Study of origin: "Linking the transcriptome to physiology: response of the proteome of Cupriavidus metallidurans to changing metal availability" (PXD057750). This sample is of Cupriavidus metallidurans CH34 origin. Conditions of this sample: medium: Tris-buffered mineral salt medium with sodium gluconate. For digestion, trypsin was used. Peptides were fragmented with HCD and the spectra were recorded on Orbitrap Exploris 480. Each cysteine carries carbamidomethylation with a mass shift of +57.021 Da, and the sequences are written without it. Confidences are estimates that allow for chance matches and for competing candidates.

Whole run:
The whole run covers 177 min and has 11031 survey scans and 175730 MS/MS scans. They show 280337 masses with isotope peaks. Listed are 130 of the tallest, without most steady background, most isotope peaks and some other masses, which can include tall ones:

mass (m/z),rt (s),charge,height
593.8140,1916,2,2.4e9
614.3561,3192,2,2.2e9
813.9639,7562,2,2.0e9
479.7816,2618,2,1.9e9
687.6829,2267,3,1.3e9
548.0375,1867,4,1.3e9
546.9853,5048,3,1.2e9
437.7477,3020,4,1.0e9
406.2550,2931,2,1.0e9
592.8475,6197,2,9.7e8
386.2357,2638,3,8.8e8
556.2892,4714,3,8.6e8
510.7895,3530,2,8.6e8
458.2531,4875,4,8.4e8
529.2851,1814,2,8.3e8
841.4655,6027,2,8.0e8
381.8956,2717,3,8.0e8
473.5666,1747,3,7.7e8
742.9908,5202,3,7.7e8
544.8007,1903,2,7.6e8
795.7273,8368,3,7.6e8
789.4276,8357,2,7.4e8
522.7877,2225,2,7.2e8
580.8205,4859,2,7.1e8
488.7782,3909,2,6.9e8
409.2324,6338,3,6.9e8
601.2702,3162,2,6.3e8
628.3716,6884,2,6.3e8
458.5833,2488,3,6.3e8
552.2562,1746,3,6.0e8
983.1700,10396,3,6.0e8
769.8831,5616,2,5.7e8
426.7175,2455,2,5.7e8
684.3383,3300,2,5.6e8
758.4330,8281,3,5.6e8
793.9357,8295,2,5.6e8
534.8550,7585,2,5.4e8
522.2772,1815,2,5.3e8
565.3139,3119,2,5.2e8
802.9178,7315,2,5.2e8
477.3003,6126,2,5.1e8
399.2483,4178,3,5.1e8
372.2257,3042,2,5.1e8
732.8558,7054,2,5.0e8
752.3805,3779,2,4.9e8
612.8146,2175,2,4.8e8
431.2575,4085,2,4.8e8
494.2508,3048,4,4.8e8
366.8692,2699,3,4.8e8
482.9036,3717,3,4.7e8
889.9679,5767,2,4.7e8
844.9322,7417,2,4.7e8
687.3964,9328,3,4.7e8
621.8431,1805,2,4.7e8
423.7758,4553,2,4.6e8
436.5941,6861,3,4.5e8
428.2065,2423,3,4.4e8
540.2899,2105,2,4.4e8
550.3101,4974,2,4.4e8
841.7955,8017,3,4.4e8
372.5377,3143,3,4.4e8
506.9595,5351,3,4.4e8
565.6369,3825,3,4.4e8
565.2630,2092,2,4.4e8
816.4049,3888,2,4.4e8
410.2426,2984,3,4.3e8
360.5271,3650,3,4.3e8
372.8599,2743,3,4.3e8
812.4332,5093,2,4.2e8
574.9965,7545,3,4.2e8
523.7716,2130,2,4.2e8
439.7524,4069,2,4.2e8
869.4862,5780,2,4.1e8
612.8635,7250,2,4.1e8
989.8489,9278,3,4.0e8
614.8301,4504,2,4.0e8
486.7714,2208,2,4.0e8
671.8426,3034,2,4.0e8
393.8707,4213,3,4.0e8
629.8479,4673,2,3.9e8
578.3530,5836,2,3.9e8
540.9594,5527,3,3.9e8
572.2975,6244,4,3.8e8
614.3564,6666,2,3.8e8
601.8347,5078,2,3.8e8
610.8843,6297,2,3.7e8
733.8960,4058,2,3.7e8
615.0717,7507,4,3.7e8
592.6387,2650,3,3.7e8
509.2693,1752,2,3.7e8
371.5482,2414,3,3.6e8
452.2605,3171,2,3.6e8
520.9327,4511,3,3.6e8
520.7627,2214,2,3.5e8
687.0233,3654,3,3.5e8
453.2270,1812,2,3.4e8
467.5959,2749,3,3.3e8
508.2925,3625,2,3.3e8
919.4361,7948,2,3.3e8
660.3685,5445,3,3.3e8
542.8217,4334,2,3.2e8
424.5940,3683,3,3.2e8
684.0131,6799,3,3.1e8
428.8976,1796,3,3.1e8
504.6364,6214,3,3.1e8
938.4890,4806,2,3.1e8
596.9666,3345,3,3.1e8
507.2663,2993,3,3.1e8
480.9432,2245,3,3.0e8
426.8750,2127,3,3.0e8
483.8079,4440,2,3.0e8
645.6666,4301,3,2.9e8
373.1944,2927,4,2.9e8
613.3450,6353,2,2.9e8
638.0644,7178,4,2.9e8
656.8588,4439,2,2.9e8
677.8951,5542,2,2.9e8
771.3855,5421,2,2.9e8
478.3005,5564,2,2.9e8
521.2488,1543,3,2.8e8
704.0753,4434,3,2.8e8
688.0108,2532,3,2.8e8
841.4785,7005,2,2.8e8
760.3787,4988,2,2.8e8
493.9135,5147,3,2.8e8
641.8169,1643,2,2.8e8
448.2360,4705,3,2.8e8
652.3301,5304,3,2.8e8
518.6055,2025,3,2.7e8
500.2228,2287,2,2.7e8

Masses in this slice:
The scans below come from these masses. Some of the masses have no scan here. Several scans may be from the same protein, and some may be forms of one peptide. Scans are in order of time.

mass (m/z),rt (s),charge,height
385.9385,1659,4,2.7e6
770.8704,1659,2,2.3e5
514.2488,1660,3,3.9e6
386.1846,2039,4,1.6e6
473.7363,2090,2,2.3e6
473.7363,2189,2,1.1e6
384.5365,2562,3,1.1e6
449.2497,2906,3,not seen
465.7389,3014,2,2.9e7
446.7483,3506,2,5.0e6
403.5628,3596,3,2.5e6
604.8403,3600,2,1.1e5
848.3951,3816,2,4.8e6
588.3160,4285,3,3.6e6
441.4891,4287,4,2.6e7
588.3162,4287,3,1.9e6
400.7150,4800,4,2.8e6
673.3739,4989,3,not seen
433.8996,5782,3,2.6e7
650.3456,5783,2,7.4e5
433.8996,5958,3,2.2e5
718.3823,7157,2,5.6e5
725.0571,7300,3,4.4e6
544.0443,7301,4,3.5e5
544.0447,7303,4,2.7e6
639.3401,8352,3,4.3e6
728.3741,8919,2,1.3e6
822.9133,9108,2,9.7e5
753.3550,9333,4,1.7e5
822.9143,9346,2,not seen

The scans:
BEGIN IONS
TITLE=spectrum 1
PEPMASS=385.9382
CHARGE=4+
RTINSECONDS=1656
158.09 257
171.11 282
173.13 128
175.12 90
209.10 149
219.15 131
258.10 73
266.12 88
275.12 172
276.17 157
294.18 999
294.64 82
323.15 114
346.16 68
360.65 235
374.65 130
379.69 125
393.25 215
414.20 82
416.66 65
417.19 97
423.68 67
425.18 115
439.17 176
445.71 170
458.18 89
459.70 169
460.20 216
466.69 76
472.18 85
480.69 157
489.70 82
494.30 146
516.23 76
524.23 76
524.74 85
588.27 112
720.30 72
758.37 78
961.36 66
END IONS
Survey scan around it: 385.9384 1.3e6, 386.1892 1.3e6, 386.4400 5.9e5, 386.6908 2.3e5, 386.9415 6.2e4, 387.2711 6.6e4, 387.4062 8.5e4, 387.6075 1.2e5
Match: GINAHHQCETVFK, 99%
Labelled peaks: y2 294.18; b2 171.11; internal NAHH 460.20; y3 393.25; b8²⁺ 459.70; y2-H2O 276.17; y4 494.30; b7²⁺ 379.69; internal NAH 323.15; b7 758.37; b9²⁺ 524.23; internal AHH 346.16

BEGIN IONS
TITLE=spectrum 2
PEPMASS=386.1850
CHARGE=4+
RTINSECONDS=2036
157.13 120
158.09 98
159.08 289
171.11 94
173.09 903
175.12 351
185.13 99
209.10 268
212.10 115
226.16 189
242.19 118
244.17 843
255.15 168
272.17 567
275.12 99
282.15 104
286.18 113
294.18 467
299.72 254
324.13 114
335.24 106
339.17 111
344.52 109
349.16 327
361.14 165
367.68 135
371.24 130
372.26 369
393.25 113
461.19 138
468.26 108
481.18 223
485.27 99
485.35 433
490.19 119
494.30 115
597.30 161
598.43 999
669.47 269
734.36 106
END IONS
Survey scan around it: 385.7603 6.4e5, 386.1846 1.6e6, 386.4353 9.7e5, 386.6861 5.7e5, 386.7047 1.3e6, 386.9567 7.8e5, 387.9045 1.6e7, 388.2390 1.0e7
Match: GIN[Deamidated]AHHQCETVFK, 35%; or GINAHHQ[Deamidated]CETVFK, 10%
Labelled peaks for the leading candidate: y2 294.18; y4 494.30; y3 393.25; b4-H2O 339.17; b2 171.11

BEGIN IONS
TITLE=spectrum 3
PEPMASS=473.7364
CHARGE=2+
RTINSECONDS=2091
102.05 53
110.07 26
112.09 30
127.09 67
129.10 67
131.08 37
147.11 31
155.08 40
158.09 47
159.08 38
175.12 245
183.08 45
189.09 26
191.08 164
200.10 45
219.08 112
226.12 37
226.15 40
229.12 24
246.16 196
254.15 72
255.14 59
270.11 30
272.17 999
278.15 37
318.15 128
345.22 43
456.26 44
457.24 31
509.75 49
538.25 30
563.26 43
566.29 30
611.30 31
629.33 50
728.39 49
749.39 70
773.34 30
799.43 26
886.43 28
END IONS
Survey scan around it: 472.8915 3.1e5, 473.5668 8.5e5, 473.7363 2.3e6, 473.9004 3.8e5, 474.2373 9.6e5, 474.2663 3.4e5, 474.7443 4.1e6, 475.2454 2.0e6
Match: M[Oxidation]AVELDPR, 99%
Labelled peaks: y2 272.17; y1 175.12; a2 191.08; b3 318.15; b2 219.08; b3-CH4SO 254.15; y2-NH3 255.14; immonium E 102.05; y5 629.33; y6 728.39; y1-NH3 158.09; b2-CH4SO 155.08; b6-CH4SO 611.30; immonium R-NH3 112.09; y7 799.43; internal VE 229.12

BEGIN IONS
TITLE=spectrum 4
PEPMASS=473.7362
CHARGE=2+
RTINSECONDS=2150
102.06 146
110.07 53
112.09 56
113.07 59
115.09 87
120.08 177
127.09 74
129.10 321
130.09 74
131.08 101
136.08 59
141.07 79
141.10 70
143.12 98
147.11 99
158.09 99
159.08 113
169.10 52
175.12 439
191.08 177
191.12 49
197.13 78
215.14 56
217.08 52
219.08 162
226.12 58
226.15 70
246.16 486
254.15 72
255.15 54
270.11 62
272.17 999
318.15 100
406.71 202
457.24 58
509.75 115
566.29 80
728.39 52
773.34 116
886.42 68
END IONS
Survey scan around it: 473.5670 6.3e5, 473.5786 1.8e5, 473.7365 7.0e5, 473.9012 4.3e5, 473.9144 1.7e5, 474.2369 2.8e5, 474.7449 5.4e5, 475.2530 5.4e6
Same precursor as scan 3. Shared peaks include that scan's b2, b3, y1, y2 and y6.
Match: M[Oxidation]AVELDPR, 98%
Labelled peaks: y2 272.17; y1 175.12; a2 191.08; b2 219.08; immonium E 102.06; b3 318.15; y1-NH3 158.09; b3-CH4SO 254.15; immonium R-NH3 112.09; y2-NH3 255.15; y6 728.39

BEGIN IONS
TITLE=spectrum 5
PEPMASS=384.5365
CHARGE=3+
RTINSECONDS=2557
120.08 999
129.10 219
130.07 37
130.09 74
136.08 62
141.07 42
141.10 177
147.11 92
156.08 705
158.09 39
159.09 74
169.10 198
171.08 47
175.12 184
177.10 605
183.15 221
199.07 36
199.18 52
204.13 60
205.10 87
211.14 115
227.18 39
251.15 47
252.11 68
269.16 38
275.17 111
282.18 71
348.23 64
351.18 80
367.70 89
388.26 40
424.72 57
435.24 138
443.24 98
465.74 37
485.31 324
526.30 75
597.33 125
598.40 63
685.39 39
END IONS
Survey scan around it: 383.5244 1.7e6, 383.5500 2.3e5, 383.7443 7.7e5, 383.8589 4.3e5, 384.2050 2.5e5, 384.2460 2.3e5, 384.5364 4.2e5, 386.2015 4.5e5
Match: GFVNHAGVTLH, 99%
Labelled peaks: immonium F 120.08; y1 156.08; a2 177.10; y6 597.33; y7²⁺ 367.70; b2 205.10; internal VNH 351.18; y5 526.30; internal NH 252.11; y8²⁺ 424.72; y2-H2O 251.15; y2 269.16; y9-NH3²⁺ 465.74

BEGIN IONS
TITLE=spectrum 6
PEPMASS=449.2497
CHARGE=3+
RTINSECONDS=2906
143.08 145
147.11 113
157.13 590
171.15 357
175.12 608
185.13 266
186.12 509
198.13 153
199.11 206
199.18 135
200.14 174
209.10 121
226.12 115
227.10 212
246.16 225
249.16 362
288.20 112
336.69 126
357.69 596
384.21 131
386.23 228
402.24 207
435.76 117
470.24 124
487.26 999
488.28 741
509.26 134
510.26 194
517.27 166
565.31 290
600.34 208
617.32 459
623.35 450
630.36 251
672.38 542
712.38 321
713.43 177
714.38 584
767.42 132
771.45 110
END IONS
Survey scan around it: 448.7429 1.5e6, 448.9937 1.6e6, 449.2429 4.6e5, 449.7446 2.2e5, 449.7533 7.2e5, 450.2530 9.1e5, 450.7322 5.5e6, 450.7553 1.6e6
Match: HAGVTLHIDNIR, 90%
Labelled peaks: y1 175.12; y5 630.36; y3 402.24; y4 517.27; y6 767.42; y6²⁺ 384.21; b2 209.10; y2 288.20

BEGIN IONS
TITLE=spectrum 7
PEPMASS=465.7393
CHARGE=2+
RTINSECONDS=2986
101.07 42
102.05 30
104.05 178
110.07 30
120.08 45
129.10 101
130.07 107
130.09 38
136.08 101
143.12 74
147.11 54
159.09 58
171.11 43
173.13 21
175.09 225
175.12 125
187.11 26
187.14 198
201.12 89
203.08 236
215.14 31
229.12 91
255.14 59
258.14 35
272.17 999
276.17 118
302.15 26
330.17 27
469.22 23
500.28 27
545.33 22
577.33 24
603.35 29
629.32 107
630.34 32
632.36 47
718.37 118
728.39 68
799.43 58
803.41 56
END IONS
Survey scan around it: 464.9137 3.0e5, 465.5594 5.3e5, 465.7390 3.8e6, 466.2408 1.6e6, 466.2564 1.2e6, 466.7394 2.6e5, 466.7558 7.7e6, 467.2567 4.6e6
Compared with scan 4, the neutral mass is about 15.99 Da lighter. The peaks in common include that scan's y1, y2 and y6. Shifted by that mass: scan 4's b2 to 203.08, b3 to 302.15.
Match: MAVELDPR, 99%
Labelled peaks: y2 272.17; b2 203.08; a2 175.09; immonium M 104.05; y1 175.12; y5 629.32; internal VE 229.12; internal VE-CO 201.12; internal AV-CO 143.12; y6 728.39; y2-NH3 255.14; y7 799.43; internal AV 171.11; immonium E 102.05; y4 500.28; b3 302.15

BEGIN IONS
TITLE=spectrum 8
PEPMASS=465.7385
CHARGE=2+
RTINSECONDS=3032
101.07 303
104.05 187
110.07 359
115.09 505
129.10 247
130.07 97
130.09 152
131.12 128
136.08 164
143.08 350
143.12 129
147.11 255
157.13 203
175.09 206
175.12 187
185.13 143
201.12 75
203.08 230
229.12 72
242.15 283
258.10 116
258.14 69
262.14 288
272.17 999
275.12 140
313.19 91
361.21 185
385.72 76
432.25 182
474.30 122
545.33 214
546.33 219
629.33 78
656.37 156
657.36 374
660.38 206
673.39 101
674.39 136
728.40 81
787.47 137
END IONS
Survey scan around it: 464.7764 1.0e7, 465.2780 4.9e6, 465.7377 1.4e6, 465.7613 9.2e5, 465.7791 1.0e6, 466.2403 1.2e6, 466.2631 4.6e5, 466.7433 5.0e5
Same precursor as scan 7. Recurring here: that scan's b2, y1, y2, y5 and y6.
Match: MAVELDPR, 98%
Labelled peaks: y2 272.17; b2 203.08; a2 175.09; y1 175.12; immonium M 104.05; y6 728.40; y5 629.33

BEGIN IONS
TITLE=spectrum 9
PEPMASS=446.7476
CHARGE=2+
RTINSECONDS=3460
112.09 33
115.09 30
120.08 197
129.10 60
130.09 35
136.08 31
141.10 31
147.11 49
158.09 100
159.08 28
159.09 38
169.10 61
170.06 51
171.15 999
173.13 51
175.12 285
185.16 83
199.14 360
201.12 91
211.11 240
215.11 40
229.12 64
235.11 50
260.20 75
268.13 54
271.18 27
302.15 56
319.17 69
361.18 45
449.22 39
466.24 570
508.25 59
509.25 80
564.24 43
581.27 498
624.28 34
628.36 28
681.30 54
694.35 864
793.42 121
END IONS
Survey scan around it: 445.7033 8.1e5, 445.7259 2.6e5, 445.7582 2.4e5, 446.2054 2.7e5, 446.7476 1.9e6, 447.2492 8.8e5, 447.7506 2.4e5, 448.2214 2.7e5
Match: VVIDFSGR, 99%
Labelled peaks: a2 171.15; y6 694.35; y4 466.24; y5 581.27; b2 199.14; y1 175.12; immonium F 120.08; y7 793.42; y1-NH3 158.09; internal ID-CO 201.12; y3 319.17; internal ID 229.12; y3-NH3 302.15; internal FS 235.11; y5-NH3 564.24; y2-NH3 215.11; y4-NH3 449.22; immonium R-NH3 112.09

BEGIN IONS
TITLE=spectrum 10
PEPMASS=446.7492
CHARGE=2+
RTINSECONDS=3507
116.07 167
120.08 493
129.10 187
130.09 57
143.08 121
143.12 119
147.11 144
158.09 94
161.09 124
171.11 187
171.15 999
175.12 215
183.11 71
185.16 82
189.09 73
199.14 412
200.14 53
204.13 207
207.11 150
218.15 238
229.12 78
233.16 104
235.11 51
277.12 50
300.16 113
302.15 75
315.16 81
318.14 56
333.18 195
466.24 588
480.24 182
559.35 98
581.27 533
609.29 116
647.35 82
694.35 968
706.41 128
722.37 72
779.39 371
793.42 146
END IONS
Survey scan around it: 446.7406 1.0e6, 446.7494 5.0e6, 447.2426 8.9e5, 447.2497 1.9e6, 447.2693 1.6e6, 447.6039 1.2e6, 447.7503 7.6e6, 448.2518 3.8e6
Same precursor as scan 9. The peaks in common include that scan's b2, y1, y4, y5, y6 and y7.
Match: VVIDFSGR, 99%
Labelled peaks: a2 171.15; y6 694.35; y4 466.24; y5 581.27; immonium F 120.08; b2 199.14; y1 175.12; internal FS-CO 207.11; y7 793.42; y1-NH3 158.09; internal ID 229.12; y3-NH3 302.15; internal FS 235.11

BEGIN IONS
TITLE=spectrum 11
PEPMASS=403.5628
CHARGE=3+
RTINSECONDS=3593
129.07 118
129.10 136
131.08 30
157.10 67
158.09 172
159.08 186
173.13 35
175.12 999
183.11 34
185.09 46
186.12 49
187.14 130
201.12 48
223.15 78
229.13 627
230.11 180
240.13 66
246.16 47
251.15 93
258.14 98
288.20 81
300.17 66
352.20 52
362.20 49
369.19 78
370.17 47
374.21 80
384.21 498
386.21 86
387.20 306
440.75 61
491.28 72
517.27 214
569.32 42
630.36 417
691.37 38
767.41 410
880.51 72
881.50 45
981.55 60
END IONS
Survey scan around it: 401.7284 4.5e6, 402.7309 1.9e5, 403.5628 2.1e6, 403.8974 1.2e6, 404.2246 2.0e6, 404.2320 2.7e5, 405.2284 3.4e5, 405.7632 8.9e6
Compared with scan 6, the neutral mass is about 137.06 Da lighter. Recurring here: that scan's y1, y2, y4, y5, y6 and y6²⁺.
Match: AGVTLHIDNIR, 99%
Labelled peaks: y1 175.12; y6²⁺ 384.21; y5 630.36; y6 767.41; y4 517.27; y1-NH3 158.09; internal GV-CO 129.10; b2 129.07; internal GVT 258.14; internal LH 251.15; y2 288.20; internal LH-CO 223.15; y8²⁺ 491.28; y7 880.51; internal GV 157.10; internal GVT-H2O 240.13; y7²⁺ 440.75; y8 981.55; internal TLH 352.20; internal VT 201.12; y10²⁺ 569.32; internal VT-CO 173.13; internal VT-H2O 183.11

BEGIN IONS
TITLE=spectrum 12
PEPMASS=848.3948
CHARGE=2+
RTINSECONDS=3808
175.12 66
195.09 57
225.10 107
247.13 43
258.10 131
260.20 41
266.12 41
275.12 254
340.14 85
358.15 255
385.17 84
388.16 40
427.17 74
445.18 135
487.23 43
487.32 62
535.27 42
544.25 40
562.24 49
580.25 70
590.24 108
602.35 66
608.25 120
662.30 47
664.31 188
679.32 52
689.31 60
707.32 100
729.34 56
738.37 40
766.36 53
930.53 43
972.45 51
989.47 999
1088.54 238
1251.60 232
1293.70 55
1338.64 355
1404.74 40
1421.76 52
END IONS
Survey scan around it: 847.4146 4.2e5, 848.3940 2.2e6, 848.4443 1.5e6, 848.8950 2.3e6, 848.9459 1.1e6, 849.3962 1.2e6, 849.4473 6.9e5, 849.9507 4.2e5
Match: YGHSYVPLDECLSR, 99%
Labelled peaks: y8 989.47; y11 1338.64; b3 358.15; y9 1088.54; y10 1251.60; y5 664.31; b4 445.18; b5 608.25; b5-H2O 590.24; internal HS 225.10; b6 707.32; b3-H2O 340.14; b4-H2O 427.17; a5 580.25; y1 175.12; b6-H2O 689.31; internal GH 195.09; y12-H2O²⁺ 729.34; a6 679.32; y8-NH3 972.45; internal HSYV 487.23; y4 535.27; internal HSY 388.16

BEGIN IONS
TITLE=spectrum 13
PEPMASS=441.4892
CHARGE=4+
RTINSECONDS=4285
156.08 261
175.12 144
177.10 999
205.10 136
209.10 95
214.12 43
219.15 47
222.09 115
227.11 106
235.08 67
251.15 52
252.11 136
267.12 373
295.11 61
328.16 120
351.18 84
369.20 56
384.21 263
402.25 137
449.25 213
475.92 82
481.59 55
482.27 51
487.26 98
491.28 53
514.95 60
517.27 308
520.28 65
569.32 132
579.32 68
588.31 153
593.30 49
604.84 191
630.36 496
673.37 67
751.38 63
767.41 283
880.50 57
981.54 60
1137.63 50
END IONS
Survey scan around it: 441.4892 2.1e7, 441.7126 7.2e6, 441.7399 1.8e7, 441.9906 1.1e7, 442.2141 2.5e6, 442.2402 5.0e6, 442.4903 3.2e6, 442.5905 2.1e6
Compared with scan 6, the neutral mass is about 417.20 Da heavier. Shared peaks include scan 6's y1, y3, y4, y5, y6 and y6²⁺.
Match: GFVNHAGVTLHIDNIR, 99%
Labelled peaks: a2 177.10; y5 630.36; y4 517.27; y6 767.41; y6²⁺ 384.21; y12³⁺ 449.25; y11²⁺ 604.84; precursor³⁺ 588.31; y1 175.12; y3 402.25; b2 205.10; internal NH 252.11; y10²⁺ 569.32; y13³⁺ 487.26; internal HA 209.10; internal VNH 351.18; y12²⁺ 673.37; y14³⁺ 520.28; y8 981.54; y7 880.50; y8²⁺ 491.28; internal LH 251.15; y8-H2O²⁺ 482.27; y10 1137.63; internal VN 214.12

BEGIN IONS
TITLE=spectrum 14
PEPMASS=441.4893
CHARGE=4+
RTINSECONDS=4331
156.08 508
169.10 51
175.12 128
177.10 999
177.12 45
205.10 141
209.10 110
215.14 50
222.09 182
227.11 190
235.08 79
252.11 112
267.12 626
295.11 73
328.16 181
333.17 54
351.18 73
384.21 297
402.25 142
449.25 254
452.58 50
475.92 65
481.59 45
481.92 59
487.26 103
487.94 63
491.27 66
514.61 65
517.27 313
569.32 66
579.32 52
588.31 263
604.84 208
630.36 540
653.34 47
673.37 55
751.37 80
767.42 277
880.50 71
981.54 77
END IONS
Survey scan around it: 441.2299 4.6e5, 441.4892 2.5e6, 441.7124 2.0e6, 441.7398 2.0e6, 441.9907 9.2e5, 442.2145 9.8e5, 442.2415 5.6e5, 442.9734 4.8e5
The same precursor as scan 13. Shared peaks include scan 13's y7, y8, y8²⁺, y10²⁺, y11²⁺, y12²⁺, y12³⁺ and y13³⁺.
Match: GFVNHAGVTLHIDNIR, 99%
Labelled peaks: a2 177.10; y5 630.36; y4 517.27; y6²⁺ 384.21; y6 767.42; precursor³⁺ 588.31; y12³⁺ 449.25; y11²⁺ 604.84; y3 402.25; b2 205.10; y1 175.12; internal NH 252.11; internal HA 209.10; y13³⁺ 487.26; y8 981.54; internal VNH 351.18; y7 880.50; y10²⁺ 569.32; y8²⁺ 491.27; y12²⁺ 673.37; internal TL 215.14

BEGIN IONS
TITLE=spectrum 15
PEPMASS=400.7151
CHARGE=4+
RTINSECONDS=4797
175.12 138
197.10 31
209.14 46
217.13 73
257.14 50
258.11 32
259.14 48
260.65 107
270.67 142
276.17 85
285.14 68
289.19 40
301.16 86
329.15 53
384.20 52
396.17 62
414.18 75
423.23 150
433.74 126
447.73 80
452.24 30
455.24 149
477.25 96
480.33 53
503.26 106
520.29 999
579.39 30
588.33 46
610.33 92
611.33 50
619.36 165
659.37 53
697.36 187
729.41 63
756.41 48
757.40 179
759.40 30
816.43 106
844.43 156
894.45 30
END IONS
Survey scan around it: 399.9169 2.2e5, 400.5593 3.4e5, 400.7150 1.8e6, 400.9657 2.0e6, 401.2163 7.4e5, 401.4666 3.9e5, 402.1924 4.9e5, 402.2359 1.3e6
Match: SGRPGLEFHVPFTR, 99%
Labelled peaks: y4 520.29; b7 697.36; y5 619.36; b8 844.43; y3 423.23; b5 455.24; y1 175.12; y4²⁺ 260.65; y4-NH3 503.26; a8 816.43; b3 301.16; y2 276.17; internal EFH 414.18; internal FH 285.14; internal EFH-H2O 396.17; internal FHV 384.20; internal FH-CO 257.14; y6 756.41; y2-NH3 259.14; y7²⁺ 452.24

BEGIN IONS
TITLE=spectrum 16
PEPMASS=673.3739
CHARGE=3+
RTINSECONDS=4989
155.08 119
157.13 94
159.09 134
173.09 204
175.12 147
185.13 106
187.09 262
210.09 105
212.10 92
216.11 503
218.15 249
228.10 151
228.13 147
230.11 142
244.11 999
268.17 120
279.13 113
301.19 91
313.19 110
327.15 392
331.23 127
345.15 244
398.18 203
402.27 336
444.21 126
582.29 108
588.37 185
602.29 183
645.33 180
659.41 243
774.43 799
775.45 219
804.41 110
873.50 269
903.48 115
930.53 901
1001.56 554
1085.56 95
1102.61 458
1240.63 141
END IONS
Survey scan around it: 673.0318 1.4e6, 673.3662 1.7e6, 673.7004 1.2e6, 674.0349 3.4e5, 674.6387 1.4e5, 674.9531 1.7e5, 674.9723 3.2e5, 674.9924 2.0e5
Match: none found
Several fragments fit a peptide of similar m/z: GWTAGVDASVALAK (2+, m/z 673.36): y2 218.15; b2 244.11; y3 331.23; b3 345.15; y4 402.27; y6 588.37; y7 659.41; y8 774.43; y9 873.50; y10 930.53; y11 1001.56; y12 1102.61

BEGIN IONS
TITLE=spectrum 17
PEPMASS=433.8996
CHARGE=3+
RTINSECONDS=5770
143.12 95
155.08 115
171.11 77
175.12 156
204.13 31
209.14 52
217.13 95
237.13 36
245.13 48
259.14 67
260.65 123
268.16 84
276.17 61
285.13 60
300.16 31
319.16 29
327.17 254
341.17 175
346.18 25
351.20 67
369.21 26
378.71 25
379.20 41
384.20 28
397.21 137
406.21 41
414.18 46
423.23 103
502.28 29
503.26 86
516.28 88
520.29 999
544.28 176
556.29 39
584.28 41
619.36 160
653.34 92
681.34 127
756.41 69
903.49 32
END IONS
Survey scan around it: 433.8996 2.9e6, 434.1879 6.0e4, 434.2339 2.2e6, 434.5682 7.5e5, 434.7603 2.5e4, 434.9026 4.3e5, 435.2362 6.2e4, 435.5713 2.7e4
Compared with scan 15, the neutral mass is about 300.15 Da lighter. The peaks in common include scan 15's y1, y2, y3, y4, y4²⁺, y5 and y6. Moved by the same mass: that scan's b5 to 155.08 (b2 here), b7 to 397.21 (b4 here), b8 to 544.28 (b5 here).
Match: PGLEFHVPFTR, 99%
Labelled peaks: y4 520.29; b5 544.28; b6²⁺ 341.17; y5 619.36; y1 175.12; b4 397.21; b6 681.34; y4²⁺ 260.65; b2 155.08; y3 423.23; internal GL-CO 143.12; internal PF-CO 217.13; a6 653.34; a5 516.28; y4-NH3 503.26; b3 268.16; internal GL 171.11; y6 756.41; y2-NH3 259.14; y2 276.17; internal FH 285.13; internal HV-CO 209.14; internal PF 245.13; internal EFH 414.18; y3-NH3 406.21; internal HV 237.13; y7 903.49; internal GLE 300.16; y4-H2O 502.28; internal FHV 384.20; a4 369.21; internal PFT 346.18; y6²⁺ 378.71

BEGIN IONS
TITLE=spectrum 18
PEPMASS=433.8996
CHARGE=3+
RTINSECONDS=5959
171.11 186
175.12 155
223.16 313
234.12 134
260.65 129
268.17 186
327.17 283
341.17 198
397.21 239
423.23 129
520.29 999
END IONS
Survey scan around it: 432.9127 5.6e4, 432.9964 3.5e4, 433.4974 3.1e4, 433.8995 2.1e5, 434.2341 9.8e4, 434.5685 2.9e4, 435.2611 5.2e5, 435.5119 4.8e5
Same precursor as scan 17, but 3 min later. Recurring here: that scan's b3, b4, b6²⁺, y1, y3, y4 and y4²⁺.
Match: PGLEFHVPFTR, 99%
Labelled peaks: y4 520.29; b4 397.21; b6²⁺ 341.17; b3 268.17; internal GL 171.11; y1 175.12; y3 423.23; y4²⁺ 260.65

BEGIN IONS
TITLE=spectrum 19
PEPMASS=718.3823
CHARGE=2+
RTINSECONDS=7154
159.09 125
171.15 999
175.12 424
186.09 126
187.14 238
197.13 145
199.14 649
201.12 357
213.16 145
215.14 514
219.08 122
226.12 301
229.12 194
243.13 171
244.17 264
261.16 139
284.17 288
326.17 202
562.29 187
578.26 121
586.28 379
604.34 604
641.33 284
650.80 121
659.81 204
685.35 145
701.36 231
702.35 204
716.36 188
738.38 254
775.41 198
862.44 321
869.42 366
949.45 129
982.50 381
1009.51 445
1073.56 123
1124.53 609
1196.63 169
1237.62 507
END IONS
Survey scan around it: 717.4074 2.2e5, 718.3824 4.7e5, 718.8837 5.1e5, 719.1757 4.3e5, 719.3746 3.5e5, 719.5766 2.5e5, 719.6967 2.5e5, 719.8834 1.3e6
Compared with scan 10, the neutral mass is about 543.27 Da heavier. Recurring here: scan 10's b2. Moved by the same mass: that scan's y4 to 1009.51 (y9 here), y5 to 1124.53 (y10 here), y6 to 1237.62 (y11 here).
Match: VVIDFSGRPGLEF, 99%
Labelled peaks: a2 171.15; b2 199.14; y10 1124.53; y11 1237.62; y9 1009.51; y8 862.44; y6-NH3 701.36; y7 775.41; y5 562.29

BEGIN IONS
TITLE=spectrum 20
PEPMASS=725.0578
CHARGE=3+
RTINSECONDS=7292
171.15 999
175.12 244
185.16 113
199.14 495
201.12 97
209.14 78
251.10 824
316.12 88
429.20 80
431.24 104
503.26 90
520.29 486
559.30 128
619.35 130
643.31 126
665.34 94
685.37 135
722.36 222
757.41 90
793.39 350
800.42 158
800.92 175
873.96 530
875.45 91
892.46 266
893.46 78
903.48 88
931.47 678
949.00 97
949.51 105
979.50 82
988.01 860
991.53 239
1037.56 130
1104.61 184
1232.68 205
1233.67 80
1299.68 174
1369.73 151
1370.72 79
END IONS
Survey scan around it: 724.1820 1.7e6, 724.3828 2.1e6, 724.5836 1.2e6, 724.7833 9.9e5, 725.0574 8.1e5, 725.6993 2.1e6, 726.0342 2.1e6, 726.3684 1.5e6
Relative to scan 15, the neutral mass is about 573.32 Da heavier. Recurring here: scan 15's y1, y4 and y5.
Match: VVIDFSGRPGLEFHVPFTR, 99%
Labelled peaks: a2 171.15; y17²⁺ 988.01; y16²⁺ 931.47; y15²⁺ 873.96; b2 199.14; y4 520.29; y1 175.12; y14²⁺ isotope 800.92; y11 1299.68; y14²⁺ 800.42; y5 619.35; y18²⁺ 1037.56; b17²⁺ 949.51; y4-NH3 503.26; y7 903.48; y17-NH3²⁺ 979.50

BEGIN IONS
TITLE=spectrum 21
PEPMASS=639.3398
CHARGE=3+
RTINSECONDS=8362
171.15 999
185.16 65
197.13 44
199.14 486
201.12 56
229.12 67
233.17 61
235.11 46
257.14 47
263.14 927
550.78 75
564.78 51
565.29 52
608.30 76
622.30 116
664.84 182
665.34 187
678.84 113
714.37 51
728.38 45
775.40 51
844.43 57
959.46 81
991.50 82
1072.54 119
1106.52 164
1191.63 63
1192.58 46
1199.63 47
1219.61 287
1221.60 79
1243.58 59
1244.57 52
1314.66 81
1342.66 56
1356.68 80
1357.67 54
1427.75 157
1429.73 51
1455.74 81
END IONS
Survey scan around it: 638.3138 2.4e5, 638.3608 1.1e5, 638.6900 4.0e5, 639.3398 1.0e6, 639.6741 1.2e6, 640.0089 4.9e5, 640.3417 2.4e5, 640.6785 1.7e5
Match: VVIDFSGRPGLEFHVPF, 45%
Labelled peaks: a2 171.15; y2 263.14; b2 199.14; internal ID 229.12; internal ID-CO 201.12; internal FS 235.11; internal VP 197.13

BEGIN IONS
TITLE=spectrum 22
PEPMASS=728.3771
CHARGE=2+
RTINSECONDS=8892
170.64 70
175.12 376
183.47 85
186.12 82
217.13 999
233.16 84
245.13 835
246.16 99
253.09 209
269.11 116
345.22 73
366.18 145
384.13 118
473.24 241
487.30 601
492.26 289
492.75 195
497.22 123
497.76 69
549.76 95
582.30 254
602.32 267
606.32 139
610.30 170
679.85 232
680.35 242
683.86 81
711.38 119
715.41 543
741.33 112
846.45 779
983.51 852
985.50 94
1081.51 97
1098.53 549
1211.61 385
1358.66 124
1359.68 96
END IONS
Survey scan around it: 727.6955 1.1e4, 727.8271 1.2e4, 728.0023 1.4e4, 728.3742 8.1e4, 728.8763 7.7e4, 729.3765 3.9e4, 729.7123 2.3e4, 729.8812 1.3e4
Match: PFLDHMLDQIAR, 99%
Labelled peaks: a2 217.13; y8 983.51; b2 245.13; y7 846.45; y4 487.30; y9 1098.53; y6 715.41; y10 1211.61; y1 175.12; y8²⁺ 492.26; y5 602.32; a5 582.30; y11²⁺ isotope 680.35; b4 473.24; y11²⁺ 679.85; internal DH 253.09; b5 610.30; internal LDH 366.18; y10²⁺ 606.32; internal LDHM 497.22; internal DHM 384.13; internal HM 269.11; b6 741.33; y2 246.16; y9-NH3 1081.51; y9²⁺ 549.76

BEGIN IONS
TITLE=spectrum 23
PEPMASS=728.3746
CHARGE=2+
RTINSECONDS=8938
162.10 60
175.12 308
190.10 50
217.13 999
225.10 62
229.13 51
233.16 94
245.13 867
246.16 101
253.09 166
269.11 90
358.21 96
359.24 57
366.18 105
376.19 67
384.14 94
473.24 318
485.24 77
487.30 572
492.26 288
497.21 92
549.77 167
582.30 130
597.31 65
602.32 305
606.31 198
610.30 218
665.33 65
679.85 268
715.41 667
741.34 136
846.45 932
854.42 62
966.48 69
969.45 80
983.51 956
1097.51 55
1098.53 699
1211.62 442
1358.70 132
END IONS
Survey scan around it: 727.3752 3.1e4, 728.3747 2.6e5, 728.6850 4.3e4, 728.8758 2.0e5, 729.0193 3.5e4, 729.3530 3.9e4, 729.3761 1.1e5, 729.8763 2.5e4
The same precursor as scan 22. Recurring here: scan 22's y7, y8, y8²⁺, y9, y9²⁺, y10, y10²⁺ and y11²⁺.
Match: PFLDHMLDQIAR, 99%
Labelled peaks: a2 217.13; y8 983.51; y7 846.45; b2 245.13; y9 1098.53; y6 715.41; y4 487.30; y10 1211.62; b4 473.24; y1 175.12; y5 602.32; y8²⁺ 492.26; y11²⁺ 679.85; b5 610.30; y10²⁺ 606.31; y9²⁺ 549.77; internal DH 253.09; b6 741.34; y11 1358.70; a5 582.30; internal LDH 366.18; b3 358.21; internal LDHM 497.21; internal HM 269.11; b8 969.45; y8-NH3 966.48; internal FLD 376.19; y10-H2O²⁺ 597.31; internal DH-CO 225.10; b7 854.42; y3 359.24; b9 1097.51; y2-NH3 229.13

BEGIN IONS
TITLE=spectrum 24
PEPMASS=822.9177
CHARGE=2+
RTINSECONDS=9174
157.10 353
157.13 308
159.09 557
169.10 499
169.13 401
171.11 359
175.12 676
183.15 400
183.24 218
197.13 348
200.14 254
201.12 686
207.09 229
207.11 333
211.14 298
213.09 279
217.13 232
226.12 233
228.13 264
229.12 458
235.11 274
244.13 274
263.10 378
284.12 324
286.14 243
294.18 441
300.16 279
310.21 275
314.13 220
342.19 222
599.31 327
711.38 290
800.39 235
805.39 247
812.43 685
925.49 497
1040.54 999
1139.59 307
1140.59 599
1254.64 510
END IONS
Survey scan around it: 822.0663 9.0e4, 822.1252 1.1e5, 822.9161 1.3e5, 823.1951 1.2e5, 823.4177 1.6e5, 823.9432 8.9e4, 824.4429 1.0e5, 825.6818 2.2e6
Match: VGSFDVDLTIEFFR, 99%
Labelled peaks: y8 1040.54; y6 812.43; y1 175.12; y10 1254.64; b2 157.10; y5 711.38; b3 244.13; b3-H2O 226.12

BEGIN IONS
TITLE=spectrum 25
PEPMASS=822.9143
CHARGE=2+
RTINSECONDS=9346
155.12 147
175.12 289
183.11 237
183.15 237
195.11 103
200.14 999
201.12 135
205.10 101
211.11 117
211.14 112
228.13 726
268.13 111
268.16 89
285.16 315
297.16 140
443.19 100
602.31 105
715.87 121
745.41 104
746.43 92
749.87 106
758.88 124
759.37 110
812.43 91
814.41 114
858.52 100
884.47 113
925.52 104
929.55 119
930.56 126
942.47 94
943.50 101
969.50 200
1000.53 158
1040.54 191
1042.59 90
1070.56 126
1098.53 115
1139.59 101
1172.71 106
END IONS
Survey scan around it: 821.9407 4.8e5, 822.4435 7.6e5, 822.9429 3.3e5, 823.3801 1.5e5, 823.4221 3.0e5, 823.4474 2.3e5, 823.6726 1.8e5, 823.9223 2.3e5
Same precursor as scan 24, but 3 min later. Recurring here: that scan's y1, y6 and y8.
Match: VGSFDVDLTIEFFR, 90%
Labelled peaks: y1 175.12; y8 1040.54; precursor-NH3²⁺ 814.41; y7 925.52; y6 812.43

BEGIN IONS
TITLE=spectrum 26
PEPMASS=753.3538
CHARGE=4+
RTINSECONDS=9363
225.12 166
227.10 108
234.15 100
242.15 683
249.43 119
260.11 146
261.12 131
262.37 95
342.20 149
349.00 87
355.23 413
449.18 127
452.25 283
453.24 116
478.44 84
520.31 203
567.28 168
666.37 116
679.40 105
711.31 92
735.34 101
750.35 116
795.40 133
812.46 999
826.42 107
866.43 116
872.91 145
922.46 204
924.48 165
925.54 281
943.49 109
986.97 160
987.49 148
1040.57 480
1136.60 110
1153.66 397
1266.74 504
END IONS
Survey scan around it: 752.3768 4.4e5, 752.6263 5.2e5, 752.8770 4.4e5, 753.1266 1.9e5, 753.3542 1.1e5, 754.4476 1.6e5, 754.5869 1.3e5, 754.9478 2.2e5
Match: no peptide assigned

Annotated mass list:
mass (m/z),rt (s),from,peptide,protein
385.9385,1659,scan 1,GINAHHQCETVFK,hisB
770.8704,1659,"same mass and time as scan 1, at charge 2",GINAHHQCETVFK,hisB
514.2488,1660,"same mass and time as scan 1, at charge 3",GINAHHQCETVFK,hisB
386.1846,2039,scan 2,GIN[Deamidated]AHHQCETVFK (only a guess),"hisB, if the peptide is right"
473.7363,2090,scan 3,M[Oxidation]AVELDPR,hisB
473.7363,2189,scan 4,M[Oxidation]AVELDPR,hisB
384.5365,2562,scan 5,GFVNHAGVTLH,hisB
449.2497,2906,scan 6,HAGVTLHIDNIR,hisB
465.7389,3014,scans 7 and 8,MAVELDPR,hisB
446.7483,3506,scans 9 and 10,VVIDFSGR,hisB
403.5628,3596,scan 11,AGVTLHIDNIR,hisB
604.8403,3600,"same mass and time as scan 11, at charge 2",AGVTLHIDNIR,hisB
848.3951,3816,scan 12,YGHSYVPLDECLSR,hisB
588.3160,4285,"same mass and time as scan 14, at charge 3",GFVNHAGVTLHIDNIR,hisB
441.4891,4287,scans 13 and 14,GFVNHAGVTLHIDNIR,hisB
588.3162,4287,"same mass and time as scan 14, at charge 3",GFVNHAGVTLHIDNIR,hisB
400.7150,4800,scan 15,SGRPGLEFHVPFTR,hisB
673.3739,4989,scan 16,no label,-
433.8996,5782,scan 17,PGLEFHVPFTR,hisB
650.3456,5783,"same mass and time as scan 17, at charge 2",PGLEFHVPFTR,hisB
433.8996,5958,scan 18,PGLEFHVPFTR,hisB
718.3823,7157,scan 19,VVIDFSGRPGLEF,hisB
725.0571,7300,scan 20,VVIDFSGRPGLEFHVPFTR,hisB
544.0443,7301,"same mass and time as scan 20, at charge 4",VVIDFSGRPGLEFHVPFTR,hisB
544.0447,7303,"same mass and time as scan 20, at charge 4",VVIDFSGRPGLEFHVPFTR,hisB
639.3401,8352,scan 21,VVIDFSGRPGLEFHVPF (only a guess),"hisB, if the peptide is right"
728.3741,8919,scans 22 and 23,PFLDHMLDQIAR,hisB
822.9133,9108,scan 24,VGSFDVDLTIEFFR,hisB
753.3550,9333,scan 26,no label,-
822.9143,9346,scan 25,VGSFDVDLTIEFFR,hisB

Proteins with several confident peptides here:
- Scans 1, 3, 4, 5, 6, 7, 8, 9, 10, 11, 12, 13, 14, 15, 17, 18, 19, 20, 22, 23, 24 and 25: 14 peptides of Imidazoleglycerol-phosphate dehydratase (hisB, Q1LIA8). These scans cover residues 34-45, 91-123, 126-168 and 176-183 of its 195 residues. Scans 2 and 21 may belong here too.